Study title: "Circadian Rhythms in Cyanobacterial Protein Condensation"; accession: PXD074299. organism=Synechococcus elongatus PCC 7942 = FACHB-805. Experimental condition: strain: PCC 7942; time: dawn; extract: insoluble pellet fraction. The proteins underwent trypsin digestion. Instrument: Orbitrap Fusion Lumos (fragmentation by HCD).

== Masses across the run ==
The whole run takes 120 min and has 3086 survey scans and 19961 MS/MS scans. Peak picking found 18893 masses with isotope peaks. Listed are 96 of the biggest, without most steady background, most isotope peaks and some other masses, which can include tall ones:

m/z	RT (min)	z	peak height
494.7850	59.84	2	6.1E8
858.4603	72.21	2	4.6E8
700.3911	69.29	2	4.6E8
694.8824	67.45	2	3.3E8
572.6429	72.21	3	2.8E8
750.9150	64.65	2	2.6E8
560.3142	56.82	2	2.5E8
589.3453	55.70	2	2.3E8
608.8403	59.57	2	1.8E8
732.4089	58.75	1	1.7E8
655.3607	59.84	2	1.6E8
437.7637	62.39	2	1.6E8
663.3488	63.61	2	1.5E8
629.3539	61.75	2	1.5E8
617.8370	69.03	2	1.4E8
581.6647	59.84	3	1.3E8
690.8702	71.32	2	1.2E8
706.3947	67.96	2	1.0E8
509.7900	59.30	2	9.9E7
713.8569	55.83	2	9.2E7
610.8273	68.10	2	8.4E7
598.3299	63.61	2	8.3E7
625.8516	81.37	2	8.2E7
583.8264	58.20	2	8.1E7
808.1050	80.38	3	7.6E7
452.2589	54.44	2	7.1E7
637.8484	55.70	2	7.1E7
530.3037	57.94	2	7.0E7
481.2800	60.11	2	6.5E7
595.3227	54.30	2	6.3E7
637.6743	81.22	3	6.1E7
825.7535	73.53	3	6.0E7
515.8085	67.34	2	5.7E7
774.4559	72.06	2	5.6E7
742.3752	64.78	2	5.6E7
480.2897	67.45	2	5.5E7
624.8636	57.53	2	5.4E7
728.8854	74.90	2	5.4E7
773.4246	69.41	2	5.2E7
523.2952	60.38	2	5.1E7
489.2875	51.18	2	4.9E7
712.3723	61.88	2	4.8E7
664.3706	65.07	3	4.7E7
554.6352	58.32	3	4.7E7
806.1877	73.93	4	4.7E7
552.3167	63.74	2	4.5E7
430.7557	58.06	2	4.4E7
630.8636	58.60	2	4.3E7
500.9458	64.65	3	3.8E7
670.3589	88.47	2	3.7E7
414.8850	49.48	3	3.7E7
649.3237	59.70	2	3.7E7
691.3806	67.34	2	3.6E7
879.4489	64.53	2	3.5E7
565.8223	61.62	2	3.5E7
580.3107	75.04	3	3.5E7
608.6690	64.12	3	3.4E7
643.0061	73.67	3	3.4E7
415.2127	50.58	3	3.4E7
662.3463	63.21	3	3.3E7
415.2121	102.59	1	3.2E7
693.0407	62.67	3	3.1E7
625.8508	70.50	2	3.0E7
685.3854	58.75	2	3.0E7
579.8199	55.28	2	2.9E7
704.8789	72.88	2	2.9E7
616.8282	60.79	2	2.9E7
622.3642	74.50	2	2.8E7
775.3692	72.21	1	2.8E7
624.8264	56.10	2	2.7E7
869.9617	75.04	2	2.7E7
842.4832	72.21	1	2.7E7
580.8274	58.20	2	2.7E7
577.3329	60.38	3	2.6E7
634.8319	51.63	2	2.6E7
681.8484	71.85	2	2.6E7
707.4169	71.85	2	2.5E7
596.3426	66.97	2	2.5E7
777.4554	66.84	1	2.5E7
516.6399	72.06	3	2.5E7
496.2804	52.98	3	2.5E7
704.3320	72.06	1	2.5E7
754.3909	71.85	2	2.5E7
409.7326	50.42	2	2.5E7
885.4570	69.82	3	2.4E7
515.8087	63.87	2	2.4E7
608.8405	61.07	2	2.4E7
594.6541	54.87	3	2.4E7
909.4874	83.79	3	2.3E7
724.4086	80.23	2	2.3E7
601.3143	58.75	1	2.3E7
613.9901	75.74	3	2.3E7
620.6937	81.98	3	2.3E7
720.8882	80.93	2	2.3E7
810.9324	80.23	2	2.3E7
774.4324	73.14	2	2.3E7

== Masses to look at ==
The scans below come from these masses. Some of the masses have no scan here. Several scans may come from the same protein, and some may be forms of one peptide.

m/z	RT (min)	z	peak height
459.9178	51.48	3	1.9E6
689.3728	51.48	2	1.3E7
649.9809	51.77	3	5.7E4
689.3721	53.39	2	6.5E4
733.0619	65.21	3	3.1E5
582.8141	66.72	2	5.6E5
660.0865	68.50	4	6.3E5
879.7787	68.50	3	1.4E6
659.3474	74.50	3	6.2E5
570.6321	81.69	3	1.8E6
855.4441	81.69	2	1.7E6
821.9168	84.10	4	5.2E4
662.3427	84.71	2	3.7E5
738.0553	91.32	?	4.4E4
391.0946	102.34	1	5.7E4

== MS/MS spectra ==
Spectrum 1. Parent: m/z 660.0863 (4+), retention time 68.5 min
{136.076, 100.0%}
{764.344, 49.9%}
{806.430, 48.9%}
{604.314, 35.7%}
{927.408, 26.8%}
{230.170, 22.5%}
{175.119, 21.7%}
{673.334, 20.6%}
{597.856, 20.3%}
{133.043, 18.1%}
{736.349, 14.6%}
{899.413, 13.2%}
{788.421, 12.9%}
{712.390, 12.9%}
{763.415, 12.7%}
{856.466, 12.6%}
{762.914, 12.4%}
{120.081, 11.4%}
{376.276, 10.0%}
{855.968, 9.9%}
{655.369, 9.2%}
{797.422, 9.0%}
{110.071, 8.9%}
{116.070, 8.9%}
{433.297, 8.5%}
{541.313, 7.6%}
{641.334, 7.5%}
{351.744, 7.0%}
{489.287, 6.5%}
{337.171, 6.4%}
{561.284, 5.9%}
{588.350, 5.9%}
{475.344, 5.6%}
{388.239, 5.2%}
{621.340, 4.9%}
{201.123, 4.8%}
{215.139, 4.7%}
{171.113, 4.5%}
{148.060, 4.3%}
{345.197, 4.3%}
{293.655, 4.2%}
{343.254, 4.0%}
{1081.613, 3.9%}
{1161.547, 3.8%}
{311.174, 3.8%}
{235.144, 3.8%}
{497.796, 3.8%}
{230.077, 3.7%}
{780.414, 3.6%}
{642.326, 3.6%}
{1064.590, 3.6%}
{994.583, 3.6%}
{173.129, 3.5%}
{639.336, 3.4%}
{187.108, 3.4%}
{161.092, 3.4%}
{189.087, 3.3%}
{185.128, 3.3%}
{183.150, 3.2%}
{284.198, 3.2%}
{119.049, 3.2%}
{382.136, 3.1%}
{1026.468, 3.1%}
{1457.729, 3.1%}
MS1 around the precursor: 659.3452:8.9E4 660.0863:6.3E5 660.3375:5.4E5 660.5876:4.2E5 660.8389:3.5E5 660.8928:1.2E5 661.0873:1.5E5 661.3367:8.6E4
Best match: (+229.16)-GTTDC(+57.02)YVSTNDLSYEGLK(+229.16)R (0.99)
From: Uncharacterized protein (Synpcc7942_1127, Q31P62)
Ion assignments: 133.043 imm. C(cam) | 136.076 imm. Y | 161.092 int ST-CO | 171.113 int GL | 173.129 int LS-CO | 175.119 y1 | 187.108 int VS | 189.087 int ST | 201.123 int LS | 230.077 int ND | 230.170 tag ion | 351.744 y4^2 | 388.239 b2 | 489.287 b3 | 497.796 y6^2 | 541.313 y7^2 | 597.856 y8^2 | 604.314 b4 | 655.369 y9^2 | 712.390 y10^2 | 736.349 a5 | 762.914 y11^2 | 763.415 y11^2 M+1 | 764.344 b5 | 797.422 y12-H2O^2 | 806.430 y12^2 | 855.968 y13^2 | 856.466 y13^2 M+1 | 899.413 a6 | 927.408 b6 | 994.583 y6 | 1026.468 b7 | 1064.590 y7-NH3 | 1081.613 y7

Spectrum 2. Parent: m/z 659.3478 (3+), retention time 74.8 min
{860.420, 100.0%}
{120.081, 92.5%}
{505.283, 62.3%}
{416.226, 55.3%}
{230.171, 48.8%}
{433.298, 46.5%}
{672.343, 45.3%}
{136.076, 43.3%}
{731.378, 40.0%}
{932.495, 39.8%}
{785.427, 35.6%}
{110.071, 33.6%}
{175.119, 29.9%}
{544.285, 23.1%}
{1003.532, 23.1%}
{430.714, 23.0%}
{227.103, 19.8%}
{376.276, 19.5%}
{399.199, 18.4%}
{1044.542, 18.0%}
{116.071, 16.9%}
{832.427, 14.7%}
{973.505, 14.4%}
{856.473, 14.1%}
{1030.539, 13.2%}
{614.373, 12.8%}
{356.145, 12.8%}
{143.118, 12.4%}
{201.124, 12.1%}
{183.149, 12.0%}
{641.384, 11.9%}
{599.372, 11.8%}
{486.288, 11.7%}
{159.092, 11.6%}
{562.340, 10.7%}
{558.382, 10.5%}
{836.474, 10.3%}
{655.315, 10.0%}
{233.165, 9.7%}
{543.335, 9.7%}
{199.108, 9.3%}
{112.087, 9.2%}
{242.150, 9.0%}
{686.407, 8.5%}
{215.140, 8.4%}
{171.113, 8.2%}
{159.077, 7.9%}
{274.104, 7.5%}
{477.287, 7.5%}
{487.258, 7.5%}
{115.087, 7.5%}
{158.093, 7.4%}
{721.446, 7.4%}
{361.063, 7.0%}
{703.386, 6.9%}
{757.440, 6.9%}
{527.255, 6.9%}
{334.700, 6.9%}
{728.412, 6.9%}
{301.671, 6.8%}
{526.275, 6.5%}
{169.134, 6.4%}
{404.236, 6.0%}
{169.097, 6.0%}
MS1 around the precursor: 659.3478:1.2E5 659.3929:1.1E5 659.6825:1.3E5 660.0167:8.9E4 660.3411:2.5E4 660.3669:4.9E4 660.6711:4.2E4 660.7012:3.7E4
Best match: (+229.16)-SSTPEELAFLQQPGSR (0.99)
From: DUF924 domain-containing protein (Synpcc7942_0462, Q31R25)
Ion assignments: 112.087 imm. R-NH3 | 120.081 imm. F | 158.093 y1-NH3 | 171.113 int TP-CO | 175.119 y1 | 199.108 int TP | 227.103 int PE | 230.171 tag ion | 242.150 int LQ | 356.145 int PEE | 399.199 y4-NH3 | 404.236 b2 | 416.226 y4 | 477.287 a3 | 505.283 b3 | 526.275 y5-H2O | 527.255 y5-NH3 | 544.285 y5 | 655.315 y6-NH3 | 672.343 y6 | 703.386 a5 | 731.378 b5 | 785.427 y7 | 832.427 a6 | 860.420 b6 | 932.495 y8 | 973.505 b7 | 1003.532 y9 | 1044.542 b8

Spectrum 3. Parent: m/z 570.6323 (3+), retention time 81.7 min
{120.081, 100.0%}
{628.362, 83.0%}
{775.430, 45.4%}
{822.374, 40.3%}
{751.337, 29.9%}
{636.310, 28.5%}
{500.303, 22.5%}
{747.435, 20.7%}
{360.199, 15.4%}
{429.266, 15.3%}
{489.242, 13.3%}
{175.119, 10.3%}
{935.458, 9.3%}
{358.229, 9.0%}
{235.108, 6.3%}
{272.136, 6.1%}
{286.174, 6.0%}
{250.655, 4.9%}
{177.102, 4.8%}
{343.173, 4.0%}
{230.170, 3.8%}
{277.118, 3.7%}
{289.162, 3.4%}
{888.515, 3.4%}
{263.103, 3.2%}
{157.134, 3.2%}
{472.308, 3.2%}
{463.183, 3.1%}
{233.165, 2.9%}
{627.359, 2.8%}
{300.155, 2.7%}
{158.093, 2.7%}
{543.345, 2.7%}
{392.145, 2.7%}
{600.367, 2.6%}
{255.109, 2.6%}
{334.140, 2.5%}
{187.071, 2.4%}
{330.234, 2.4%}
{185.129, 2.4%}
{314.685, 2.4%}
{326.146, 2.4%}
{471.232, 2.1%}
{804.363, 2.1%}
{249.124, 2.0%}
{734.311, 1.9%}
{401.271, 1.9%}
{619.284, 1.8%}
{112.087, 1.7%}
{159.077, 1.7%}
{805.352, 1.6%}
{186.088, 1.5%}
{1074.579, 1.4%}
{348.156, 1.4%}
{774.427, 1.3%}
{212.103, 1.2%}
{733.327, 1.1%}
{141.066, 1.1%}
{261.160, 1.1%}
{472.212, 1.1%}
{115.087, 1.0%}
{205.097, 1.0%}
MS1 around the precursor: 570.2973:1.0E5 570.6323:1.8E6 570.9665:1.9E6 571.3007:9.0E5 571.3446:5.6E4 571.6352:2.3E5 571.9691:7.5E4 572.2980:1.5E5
Best match: (+229.16)-QAAAGFLADFEANR (0.99)
From: Methyltransferase type 11 domain-containing protein (Synpcc7942_2033, Q31LK6)
Ion assignments: 112.087 imm. R-NH3 | 120.081 imm. F | 157.134 int LA-CO | 158.093 y1-NH3 | 159.077 int AD-CO | 175.119 y1 | 177.102 int GF-CO | 185.129 int LA | 186.088 int AN | 187.071 int AD | 205.097 int GF | 230.170 tag ion | 233.165 int FL-CO | 235.108 int DF-CO | 249.124 int FE-CO | 261.160 int FL | 263.103 int DF | 272.136 y2-NH3 | 277.118 int FE | 289.162 y2 | 300.155 int LAD | 330.234 a1 | 334.140 int ADF | 343.173 y3-NH3 | 348.156 int FEA | 358.229 b1 | 360.199 y3 | 392.145 int DFE | 401.271 a2 | 429.266 b2 | 463.183 int ADFE | 471.232 y4-H2O | 472.212 y4-NH3 | 472.308 a3 | 489.242 y4 | 500.303 b3 | 600.367 a5 | 619.284 y5-NH3 | 628.362 b5 | 636.310 y5 | 733.327 y6-H2O | 734.311 y6-NH3 | 747.435 a6 | 751.337 y6 | 775.430 b6 | 804.363 y7-H2O | 805.352 y7-NH3 | 822.374 y7 | 888.515 b7 | 935.458 y8 | 1074.579 b9

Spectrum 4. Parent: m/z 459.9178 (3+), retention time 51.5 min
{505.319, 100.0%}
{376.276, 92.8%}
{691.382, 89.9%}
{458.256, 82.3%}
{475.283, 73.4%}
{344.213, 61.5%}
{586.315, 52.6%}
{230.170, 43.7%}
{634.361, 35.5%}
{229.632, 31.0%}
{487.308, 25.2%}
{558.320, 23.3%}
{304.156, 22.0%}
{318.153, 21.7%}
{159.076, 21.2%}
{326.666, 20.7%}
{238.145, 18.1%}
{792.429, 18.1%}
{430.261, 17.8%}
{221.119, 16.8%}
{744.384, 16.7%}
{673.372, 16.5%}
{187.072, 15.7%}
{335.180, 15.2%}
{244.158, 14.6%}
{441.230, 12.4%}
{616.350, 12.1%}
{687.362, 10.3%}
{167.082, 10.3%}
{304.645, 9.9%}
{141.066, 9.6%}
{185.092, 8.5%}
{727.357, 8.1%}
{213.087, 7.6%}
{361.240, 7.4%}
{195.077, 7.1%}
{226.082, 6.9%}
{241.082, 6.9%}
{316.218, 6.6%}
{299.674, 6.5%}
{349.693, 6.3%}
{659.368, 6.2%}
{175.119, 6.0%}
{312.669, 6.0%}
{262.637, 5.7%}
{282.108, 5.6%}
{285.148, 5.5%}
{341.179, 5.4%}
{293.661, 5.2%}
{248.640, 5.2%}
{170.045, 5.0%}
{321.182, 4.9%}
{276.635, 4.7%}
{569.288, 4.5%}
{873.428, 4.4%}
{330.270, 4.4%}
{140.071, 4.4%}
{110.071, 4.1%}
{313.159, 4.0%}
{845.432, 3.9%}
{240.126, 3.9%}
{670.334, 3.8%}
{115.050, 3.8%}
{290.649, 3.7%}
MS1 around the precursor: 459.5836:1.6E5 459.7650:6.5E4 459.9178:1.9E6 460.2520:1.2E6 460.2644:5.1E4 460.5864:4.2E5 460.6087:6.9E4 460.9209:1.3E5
Best match: (+229.16)-NNQTGEEK(+229.16) (0.99)
From: Thioredoxin reductase (Synpcc7942_0623, Q31QL4)
Ion assignments: 141.066 int TG-H2O | 159.076 int TG | 187.072 int GE | 230.170 tag ion | 244.158 y2-H2O^2 | 316.218 a1 | 344.213 b1 | 376.276 y1 | 430.261 a2 | 441.230 b2-NH3 | 458.256 b2 | 487.308 y2-H2O | 505.319 y2 | 558.320 a3 | 569.288 b3-NH3 | 586.315 b3 | 616.350 y3-H2O | 634.361 y3 | 659.368 a4 | 670.334 b4-NH3 | 673.372 y4-H2O | 687.362 b4 | 691.382 y4 | 727.357 b5-NH3 | 744.384 b5 | 792.429 y5 | 845.432 a6 | 873.428 b6

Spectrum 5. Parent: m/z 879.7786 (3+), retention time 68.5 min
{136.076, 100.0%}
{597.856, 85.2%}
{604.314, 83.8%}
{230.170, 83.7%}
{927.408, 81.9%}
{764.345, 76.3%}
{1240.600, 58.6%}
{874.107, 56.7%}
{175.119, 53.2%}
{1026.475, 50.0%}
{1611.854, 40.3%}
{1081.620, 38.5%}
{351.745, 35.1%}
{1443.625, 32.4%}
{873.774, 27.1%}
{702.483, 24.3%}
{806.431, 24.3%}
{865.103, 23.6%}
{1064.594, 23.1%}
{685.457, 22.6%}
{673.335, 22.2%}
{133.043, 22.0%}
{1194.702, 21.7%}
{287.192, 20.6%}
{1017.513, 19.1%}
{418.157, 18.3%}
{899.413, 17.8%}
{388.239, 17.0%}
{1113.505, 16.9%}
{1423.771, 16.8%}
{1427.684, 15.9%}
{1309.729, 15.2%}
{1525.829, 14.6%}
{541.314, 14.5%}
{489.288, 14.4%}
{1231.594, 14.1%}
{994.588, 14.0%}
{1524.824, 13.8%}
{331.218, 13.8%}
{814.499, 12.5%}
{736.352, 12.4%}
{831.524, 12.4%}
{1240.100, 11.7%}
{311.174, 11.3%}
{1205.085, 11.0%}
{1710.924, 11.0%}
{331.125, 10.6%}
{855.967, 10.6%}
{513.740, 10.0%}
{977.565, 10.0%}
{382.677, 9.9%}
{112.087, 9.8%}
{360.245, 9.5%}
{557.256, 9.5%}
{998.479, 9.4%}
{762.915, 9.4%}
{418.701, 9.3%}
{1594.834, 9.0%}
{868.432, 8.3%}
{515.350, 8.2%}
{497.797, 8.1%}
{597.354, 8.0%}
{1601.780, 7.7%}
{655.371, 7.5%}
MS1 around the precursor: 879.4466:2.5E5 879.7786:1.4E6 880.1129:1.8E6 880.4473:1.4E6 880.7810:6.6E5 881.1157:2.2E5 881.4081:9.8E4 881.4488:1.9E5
Same neutral mass as scan 1, in a different charge state and at about the same time. Recurring here: scan 1's y6^2, y7, y7^2, y8^2, y9^2, y11^2, y12^2 and y13^2.
Best match: (+229.16)-GTTDC(+57.02)YVSTNDLSYEGLK(+229.16)R (0.99)
From: Uncharacterized protein (Synpcc7942_1127, Q31P62)
Ion assignments: 112.087 imm. R-NH3 | 133.043 imm. C(cam) | 136.076 imm. Y | 175.119 y1 | 230.170 tag ion | 287.192 b1 | 331.125 int TND | 351.745 y4^2 | 360.245 a2 | 388.239 b2 | 418.157 int STND | 489.288 b3 | 497.797 y6^2 | 515.350 y2-NH3 | 541.314 y7^2 | 597.856 y8^2 | 604.314 b4 | 655.371 y9^2 | 685.457 y4-NH3 | 702.483 y4 | 736.352 a5 | 762.915 y11^2 | 764.345 b5 | 806.431 y12^2 | 814.499 y5-NH3 | 831.524 y5 | 855.967 y13^2 | 873.774 precursor-H2O^3 | 874.107 precursor-NH3^3 | 899.413 a6 | 927.408 b6 | 977.565 y6-NH3 | 994.588 y6 | 998.479 a7 | 1017.513 y15^2 | 1026.475 b7 | 1064.594 y7-NH3 | 1081.620 y7 | 1113.505 b8 | 1194.702 y8 | 1309.729 y9 | 1423.771 y10 | 1443.625 b11 | 1524.824 y11 | 1525.829 y11 M+1 | 1594.834 y12-NH3 | 1611.854 y12 | 1710.924 y13

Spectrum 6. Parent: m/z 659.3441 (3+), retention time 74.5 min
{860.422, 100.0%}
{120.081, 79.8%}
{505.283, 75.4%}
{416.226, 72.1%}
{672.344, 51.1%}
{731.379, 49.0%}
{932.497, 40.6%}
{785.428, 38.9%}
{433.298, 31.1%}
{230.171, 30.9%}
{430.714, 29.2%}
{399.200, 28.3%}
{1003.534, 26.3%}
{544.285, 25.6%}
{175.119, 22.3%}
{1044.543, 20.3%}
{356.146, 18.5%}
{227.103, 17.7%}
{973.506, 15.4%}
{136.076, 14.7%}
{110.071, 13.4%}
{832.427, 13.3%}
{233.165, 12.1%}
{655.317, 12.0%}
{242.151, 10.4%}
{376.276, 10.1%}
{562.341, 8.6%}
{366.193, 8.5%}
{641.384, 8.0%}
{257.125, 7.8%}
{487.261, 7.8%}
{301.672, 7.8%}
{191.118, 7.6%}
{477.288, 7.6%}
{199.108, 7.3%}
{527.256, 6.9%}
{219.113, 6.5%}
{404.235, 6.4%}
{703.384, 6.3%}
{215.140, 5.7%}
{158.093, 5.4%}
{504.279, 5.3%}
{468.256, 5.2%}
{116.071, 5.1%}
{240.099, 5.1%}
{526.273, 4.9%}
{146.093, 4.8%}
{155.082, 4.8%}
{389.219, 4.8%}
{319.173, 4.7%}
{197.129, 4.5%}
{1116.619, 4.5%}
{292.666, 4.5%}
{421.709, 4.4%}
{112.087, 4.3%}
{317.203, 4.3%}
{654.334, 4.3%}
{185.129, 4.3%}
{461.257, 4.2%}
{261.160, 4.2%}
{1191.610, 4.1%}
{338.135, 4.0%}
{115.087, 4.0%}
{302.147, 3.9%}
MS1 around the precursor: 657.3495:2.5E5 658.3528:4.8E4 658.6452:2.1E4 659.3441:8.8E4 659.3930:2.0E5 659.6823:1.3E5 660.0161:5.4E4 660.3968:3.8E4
Same precursor as scan 2 and at about the same time. Shared peaks include scan 2's b8, y1, y4, y5, y6, y7, y8 and y9.
Best match: (+229.16)-SSTPEELAFLQQPGSR (0.90)
From: DUF924 domain-containing protein (Synpcc7942_0462, Q31R25)
Ion assignments: 112.087 imm. R-NH3 | 120.081 imm. F | 155.082 int PG | 158.093 y1-NH3 | 175.119 y1 | 185.129 int LA | 191.118 int AF-CO | 199.108 int TP | 219.113 int AF | 227.103 int PE | 230.171 tag ion | 233.165 int FL-CO | 242.151 int LQ | 257.125 int QQ | 261.160 int FL | 302.147 y3-NH3 | 317.203 b1 | 319.173 y3 | 338.135 int PEE-H2O | 356.146 int PEE | 389.219 int FLQ | 399.200 y4-NH3 | 404.235 b2 | 416.226 y4 | 477.288 a3 | 505.283 b3 | 526.273 y5-H2O | 527.256 y5-NH3 | 544.285 y5 | 654.334 y6-H2O | 655.317 y6-NH3 | 672.344 y6 | 703.384 a5 | 731.379 b5 | 785.428 y7 | 832.427 a6 | 860.422 b6 | 932.497 y8 | 973.506 b7 | 1003.534 y9 | 1044.543 b8 | 1116.619 y10 | 1191.610 b9

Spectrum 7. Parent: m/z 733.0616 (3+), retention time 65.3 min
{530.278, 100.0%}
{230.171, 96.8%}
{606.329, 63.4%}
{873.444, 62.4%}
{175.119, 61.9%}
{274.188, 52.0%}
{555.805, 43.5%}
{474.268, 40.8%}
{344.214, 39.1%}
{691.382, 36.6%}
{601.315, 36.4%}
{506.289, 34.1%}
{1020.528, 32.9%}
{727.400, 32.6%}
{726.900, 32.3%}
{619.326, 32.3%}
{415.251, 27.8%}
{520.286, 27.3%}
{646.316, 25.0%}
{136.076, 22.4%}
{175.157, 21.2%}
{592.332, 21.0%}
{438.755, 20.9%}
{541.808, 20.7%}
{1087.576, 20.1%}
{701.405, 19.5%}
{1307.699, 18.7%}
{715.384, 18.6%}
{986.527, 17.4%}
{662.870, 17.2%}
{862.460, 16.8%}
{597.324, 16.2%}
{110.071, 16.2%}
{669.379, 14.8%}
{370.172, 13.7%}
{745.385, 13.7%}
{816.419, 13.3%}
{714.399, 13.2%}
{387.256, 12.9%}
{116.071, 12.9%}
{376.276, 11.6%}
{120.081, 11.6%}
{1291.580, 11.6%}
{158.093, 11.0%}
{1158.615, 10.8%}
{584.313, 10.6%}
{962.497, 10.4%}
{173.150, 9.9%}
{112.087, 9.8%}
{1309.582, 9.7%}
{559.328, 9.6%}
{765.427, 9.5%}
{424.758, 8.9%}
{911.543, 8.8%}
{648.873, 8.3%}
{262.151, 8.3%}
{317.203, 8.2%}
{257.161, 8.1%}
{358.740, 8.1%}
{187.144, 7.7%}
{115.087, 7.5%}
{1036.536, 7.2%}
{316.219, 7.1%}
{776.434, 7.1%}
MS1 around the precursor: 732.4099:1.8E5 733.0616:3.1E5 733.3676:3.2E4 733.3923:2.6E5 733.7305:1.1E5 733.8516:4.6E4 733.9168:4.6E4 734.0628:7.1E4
Best match: (+229.16)-K(+229.16)EC(+57.02)YATIGAVGN(+0.98)AEVR (0.99)
From: Large ribosomal subunit protein uL2 (rplB, Q31L10)
Ion assignments: 112.087 imm. R-NH3 | 136.076 imm. Y | 158.093 y1-NH3 | 175.119 y1 | 230.171 tag ion | 257.161 y2-NH3 | 274.188 y2 | 358.740 b2^2 | 438.755 b3^2 | 474.268 y4 | 520.286 b4^2 | 555.805 b5^2 | 597.324 b6-H2O^2 | 606.329 b6^2 | 646.316 y6 | 662.870 b7^2 | 691.382 b8^2 | 726.900 b9^2 | 727.400 b9^2 M+1 | 745.385 y7 | 776.434 b10^2 | 816.419 y8 | 862.460 b12^2 | 873.444 y9 | 962.497 b14^2 | 986.527 y10 | 1087.576 y11 | 1158.615 y12 | 1307.699 b7-NH3

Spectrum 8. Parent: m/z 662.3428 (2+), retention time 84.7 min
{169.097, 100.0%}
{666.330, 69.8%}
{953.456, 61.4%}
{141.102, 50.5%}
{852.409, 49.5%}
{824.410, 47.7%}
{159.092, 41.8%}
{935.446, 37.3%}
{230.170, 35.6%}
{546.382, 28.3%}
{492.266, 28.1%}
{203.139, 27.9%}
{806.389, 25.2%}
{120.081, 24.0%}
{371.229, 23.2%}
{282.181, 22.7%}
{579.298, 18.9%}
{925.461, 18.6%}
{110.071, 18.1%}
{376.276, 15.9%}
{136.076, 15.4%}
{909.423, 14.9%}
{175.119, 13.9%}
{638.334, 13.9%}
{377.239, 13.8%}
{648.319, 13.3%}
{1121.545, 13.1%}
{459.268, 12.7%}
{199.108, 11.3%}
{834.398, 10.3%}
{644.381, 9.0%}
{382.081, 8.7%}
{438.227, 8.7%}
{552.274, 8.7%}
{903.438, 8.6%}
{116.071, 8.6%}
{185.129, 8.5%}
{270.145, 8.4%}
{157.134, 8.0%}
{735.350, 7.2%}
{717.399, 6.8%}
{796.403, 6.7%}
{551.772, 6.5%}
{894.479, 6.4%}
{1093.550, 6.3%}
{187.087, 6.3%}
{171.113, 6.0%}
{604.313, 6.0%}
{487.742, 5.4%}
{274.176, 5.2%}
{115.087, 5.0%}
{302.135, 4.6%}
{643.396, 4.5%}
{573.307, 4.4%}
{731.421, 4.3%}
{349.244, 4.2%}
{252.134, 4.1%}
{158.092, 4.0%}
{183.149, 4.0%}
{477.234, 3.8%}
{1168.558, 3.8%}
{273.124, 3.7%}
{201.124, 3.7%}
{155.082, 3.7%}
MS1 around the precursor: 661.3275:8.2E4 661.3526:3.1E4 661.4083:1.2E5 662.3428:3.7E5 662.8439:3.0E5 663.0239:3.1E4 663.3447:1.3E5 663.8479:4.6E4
Best match: (+229.16)-FDSSWTPALA (0.99)
From: Uncharacterized protein (Synpcc7942_1127, Q31P62)
Ion assignments: 120.081 imm. F | 141.102 int PA-CO | 159.092 imm. W | 169.097 int PA | 171.113 int TP-CO | 185.129 y2-H2O | 199.108 int TP | 203.139 y2 | 230.170 tag ion | 252.134 int TPA-H2O | 270.145 int TPA | 274.176 y3 | 282.181 int PAL | 349.244 a1 | 371.229 y4 | 377.239 b1 | 492.266 b2 | 579.298 b3 | 638.334 a4 | 648.319 b4-H2O | 666.330 b4 | 824.410 a5 | 834.398 b5-H2O | 852.409 b5 | 925.461 a6 | 935.446 b6-H2O | 953.456 b6 | 1093.550 a8 | 1121.545 b8

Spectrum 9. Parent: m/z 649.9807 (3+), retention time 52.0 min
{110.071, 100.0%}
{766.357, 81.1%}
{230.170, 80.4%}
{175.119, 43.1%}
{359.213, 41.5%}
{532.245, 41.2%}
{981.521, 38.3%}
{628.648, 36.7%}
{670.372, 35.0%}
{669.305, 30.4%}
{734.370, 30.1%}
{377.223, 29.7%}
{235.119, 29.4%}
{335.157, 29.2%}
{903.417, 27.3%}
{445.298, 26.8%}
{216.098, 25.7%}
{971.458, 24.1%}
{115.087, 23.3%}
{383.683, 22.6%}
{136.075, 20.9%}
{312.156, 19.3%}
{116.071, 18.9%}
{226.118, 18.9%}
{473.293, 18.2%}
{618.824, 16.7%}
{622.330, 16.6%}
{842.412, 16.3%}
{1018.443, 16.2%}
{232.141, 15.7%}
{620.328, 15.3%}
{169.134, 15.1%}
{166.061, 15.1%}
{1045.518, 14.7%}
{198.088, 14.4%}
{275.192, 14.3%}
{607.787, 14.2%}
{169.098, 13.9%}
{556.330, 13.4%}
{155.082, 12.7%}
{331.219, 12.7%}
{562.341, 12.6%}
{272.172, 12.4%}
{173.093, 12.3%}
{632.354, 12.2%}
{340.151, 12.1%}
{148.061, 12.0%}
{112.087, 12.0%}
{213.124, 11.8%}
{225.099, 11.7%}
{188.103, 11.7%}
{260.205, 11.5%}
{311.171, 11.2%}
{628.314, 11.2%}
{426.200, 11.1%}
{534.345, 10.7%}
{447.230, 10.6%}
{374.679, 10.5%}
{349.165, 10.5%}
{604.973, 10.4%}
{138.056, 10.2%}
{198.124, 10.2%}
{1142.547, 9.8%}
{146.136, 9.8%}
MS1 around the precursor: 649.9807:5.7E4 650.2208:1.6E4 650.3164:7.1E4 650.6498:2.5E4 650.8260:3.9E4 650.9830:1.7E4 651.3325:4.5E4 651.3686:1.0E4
Best match: (+229.16)-GSVM(+15.99)NPVDHPHGGGEGR (0.99)
From: Large ribosomal subunit protein uL2 (rplB, Q31L10)
Ion assignments: 110.071 imm. H | 112.087 imm. R-NH3 | 175.119 y1 | 230.170 tag ion | 232.141 y2 | 311.171 int NPV | 312.156 int PVD | 335.157 y7^2 | 349.165 int PHGG | 374.679 y8-H2O^2 | 383.683 y8^2 | 426.200 int NPVD | 445.298 a3 | 473.293 b3 | 532.245 y6 | 556.330 b4-CH4SO | 607.787 y12^2 | 620.328 b4 | 628.648 precursor-CH4SO^3 | 669.305 y7 | 670.372 b5-CH4SO | 734.370 b5 | 766.357 y8 | 903.417 y9 | 981.521 b8-CH4SO | 1018.443 y10 | 1045.518 b8

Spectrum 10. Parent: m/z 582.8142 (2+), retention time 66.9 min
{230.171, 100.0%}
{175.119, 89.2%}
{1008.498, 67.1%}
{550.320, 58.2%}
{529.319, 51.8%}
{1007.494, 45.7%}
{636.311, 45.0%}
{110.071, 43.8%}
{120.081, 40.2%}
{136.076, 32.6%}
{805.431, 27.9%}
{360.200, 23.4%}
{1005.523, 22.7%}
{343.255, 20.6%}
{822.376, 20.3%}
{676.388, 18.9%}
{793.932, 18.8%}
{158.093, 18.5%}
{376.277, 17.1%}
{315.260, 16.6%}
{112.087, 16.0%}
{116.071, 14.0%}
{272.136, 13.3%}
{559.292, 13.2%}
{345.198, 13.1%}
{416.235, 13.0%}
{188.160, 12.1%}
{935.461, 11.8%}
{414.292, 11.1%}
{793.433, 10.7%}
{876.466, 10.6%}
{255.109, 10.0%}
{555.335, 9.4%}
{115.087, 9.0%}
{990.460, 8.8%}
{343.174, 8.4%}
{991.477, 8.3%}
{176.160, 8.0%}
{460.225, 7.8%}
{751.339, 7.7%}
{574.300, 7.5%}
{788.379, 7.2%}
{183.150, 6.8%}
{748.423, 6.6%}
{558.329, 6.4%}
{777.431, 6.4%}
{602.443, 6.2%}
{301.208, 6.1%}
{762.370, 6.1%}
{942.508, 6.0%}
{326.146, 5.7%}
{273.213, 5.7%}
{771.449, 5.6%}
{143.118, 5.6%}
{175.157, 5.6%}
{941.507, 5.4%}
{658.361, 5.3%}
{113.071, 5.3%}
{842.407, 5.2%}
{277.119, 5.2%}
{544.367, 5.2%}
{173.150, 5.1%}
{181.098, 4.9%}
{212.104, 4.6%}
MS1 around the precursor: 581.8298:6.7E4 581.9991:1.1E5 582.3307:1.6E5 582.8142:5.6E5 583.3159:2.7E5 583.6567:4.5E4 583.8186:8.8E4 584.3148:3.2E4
Compared with scan 3, this peptide measures about 545.26 Da lighter. Shared peaks include that scan's y1, y3, y5, y6 and y7. Moved by the same mass: scan 3's b7 to 343.255 (b1 here), b9 to 529.319 (b3 here).
Best match: (+229.16)-LADFEANR (0.99)
From: Methyltransferase type 11 domain-containing protein (Synpcc7942_2033, Q31LK6)
Ion assignments: 112.087 imm. R-NH3 | 120.081 imm. F | 158.093 y1-NH3 | 175.119 y1 | 230.171 tag ion | 272.136 y2-NH3 | 315.260 a1 | 343.174 y3-NH3 | 343.255 b1 | 360.200 y3 | 414.292 b2 | 529.319 b3 | 574.300 precursor-NH3^2 | 636.311 y5 | 676.388 b4 | 751.339 y6 | 777.431 a5 | 805.431 b5 | 822.376 y7 | 876.466 b6

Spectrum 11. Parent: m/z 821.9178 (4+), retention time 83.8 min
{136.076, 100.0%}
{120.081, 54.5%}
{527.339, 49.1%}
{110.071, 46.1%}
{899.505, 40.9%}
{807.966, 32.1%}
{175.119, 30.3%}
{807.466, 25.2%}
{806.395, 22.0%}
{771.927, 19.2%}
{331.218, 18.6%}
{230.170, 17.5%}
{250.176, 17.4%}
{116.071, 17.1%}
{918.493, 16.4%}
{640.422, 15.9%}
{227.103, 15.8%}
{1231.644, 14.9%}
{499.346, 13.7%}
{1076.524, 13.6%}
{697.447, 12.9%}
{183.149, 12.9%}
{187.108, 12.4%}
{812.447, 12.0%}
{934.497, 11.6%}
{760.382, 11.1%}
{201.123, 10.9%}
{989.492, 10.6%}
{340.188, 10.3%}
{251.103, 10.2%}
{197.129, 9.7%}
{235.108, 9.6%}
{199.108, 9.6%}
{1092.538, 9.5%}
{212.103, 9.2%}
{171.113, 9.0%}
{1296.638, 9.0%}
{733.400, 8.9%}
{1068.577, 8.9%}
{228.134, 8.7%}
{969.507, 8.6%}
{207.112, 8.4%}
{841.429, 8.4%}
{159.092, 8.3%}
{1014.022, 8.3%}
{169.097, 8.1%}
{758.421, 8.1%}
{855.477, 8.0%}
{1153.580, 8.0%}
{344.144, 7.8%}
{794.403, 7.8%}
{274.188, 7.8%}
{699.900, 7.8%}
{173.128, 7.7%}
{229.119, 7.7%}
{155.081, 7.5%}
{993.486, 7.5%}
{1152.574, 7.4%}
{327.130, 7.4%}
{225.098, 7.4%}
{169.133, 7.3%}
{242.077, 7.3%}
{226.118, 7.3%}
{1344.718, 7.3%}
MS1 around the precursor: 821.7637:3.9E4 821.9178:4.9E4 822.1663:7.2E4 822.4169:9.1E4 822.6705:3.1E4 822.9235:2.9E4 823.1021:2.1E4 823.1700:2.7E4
Best match: no confident match

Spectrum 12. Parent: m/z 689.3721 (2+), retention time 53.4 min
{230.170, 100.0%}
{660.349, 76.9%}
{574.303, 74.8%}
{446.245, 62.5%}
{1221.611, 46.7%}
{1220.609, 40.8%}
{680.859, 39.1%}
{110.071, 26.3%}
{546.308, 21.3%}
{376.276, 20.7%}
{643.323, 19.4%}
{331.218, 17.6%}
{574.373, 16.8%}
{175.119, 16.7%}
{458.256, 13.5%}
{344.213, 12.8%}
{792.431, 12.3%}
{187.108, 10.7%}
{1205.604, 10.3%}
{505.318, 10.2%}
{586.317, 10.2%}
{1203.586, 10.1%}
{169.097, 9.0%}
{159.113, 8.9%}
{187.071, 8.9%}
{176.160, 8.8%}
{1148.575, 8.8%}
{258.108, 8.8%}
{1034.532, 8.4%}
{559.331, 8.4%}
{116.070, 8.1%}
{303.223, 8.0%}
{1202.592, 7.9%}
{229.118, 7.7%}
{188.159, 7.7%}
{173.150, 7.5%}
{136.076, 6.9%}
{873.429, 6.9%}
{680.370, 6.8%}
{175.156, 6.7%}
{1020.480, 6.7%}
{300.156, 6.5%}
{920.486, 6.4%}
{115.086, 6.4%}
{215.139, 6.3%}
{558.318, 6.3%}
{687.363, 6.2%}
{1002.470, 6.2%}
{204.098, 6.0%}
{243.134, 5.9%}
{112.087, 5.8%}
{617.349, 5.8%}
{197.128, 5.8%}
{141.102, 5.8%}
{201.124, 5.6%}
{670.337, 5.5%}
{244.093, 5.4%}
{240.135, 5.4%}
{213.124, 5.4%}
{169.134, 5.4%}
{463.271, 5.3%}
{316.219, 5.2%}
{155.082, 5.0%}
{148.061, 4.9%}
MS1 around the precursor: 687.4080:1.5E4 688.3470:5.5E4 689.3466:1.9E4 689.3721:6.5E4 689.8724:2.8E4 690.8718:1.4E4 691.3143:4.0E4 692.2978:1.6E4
The same neutral mass as scan 4, at another charge, but 2 min later. Shared peaks include that scan's b1, b2, b3, b4, b6, y1, y2 and y5.
Best match: (+229.16)-NNQTGEEK(+229.16) (0.99)
From: Thioredoxin reductase (Synpcc7942_0623, Q31QL4)
Ion assignments: 230.170 tag ion | 316.219 a1 | 344.213 b1 | 376.276 y1 | 458.256 b2 | 505.318 y2 | 558.318 a3 | 586.317 b3 | 670.337 b4-NH3 | 680.370 precursor-H2O^2 | 680.859 precursor-NH3^2 | 687.363 b4 | 792.431 y5 | 873.429 b6 | 920.486 y6 | 1002.470 b7 | 1034.532 y7

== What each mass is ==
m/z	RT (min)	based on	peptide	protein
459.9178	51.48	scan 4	(+229.16)-NNQTGEEK(+229.16)	Thioredoxin reductase (Q31QL4)
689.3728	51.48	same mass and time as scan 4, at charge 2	(+229.16)-NNQTGEEK(+229.16)	Thioredoxin reductase (Q31QL4)
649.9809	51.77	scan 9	(+229.16)-GSVM(+15.99)NPVDHPHGGGEGR	rplB
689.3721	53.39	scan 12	(+229.16)-NNQTGEEK(+229.16)	Thioredoxin reductase (Q31QL4)
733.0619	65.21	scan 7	(+229.16)-K(+229.16)EC(+57.02)YATIGAVGN(+0.98)AEVR	rplB
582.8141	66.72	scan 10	(+229.16)-LADFEANR	Methyltransferase type 11 domain-containing protein (Q31LK6)
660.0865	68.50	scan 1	(+229.16)-GTTDC(+57.02)YVSTNDLSYEGLK(+229.16)R	Uncharacterized protein (Q31P62)
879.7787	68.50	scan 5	(+229.16)-GTTDC(+57.02)YVSTNDLSYEGLK(+229.16)R	Uncharacterized protein (Q31P62)
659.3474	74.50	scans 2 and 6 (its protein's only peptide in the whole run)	(+229.16)-SSTPEELAFLQQPGSR	DUF924 domain-containing protein (Q31R25) (rests on one peptide)
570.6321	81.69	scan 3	(+229.16)-QAAAGFLADFEANR	Methyltransferase type 11 domain-containing protein (Q31LK6)
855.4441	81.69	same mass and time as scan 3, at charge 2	(+229.16)-QAAAGFLADFEANR	Methyltransferase type 11 domain-containing protein (Q31LK6)
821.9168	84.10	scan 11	unknown	-
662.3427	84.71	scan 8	(+229.16)-FDSSWTPALA	Uncharacterized protein (Q31P62)
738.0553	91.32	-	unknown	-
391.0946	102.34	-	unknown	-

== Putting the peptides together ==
- Scans 1, 5 and 8: 2 peptides of Uncharacterized protein (Synpcc7942_1127, Q31P62). These scans cover residues 23-32 and 83-101 of its 489 residues.
- Scans 3 and 10: 2 peptides of Methyltransferase type 11 domain-containing protein (Synpcc7942_2033, Q31LK6). These scans cover residues 108-121 of its 230 residues.
- Scans 7 and 9: 2 peptides of Large ribosomal subunit protein uL2 (rplB, Q31L10). These scans cover residues 186-201 and 222-238 of its 287 residues.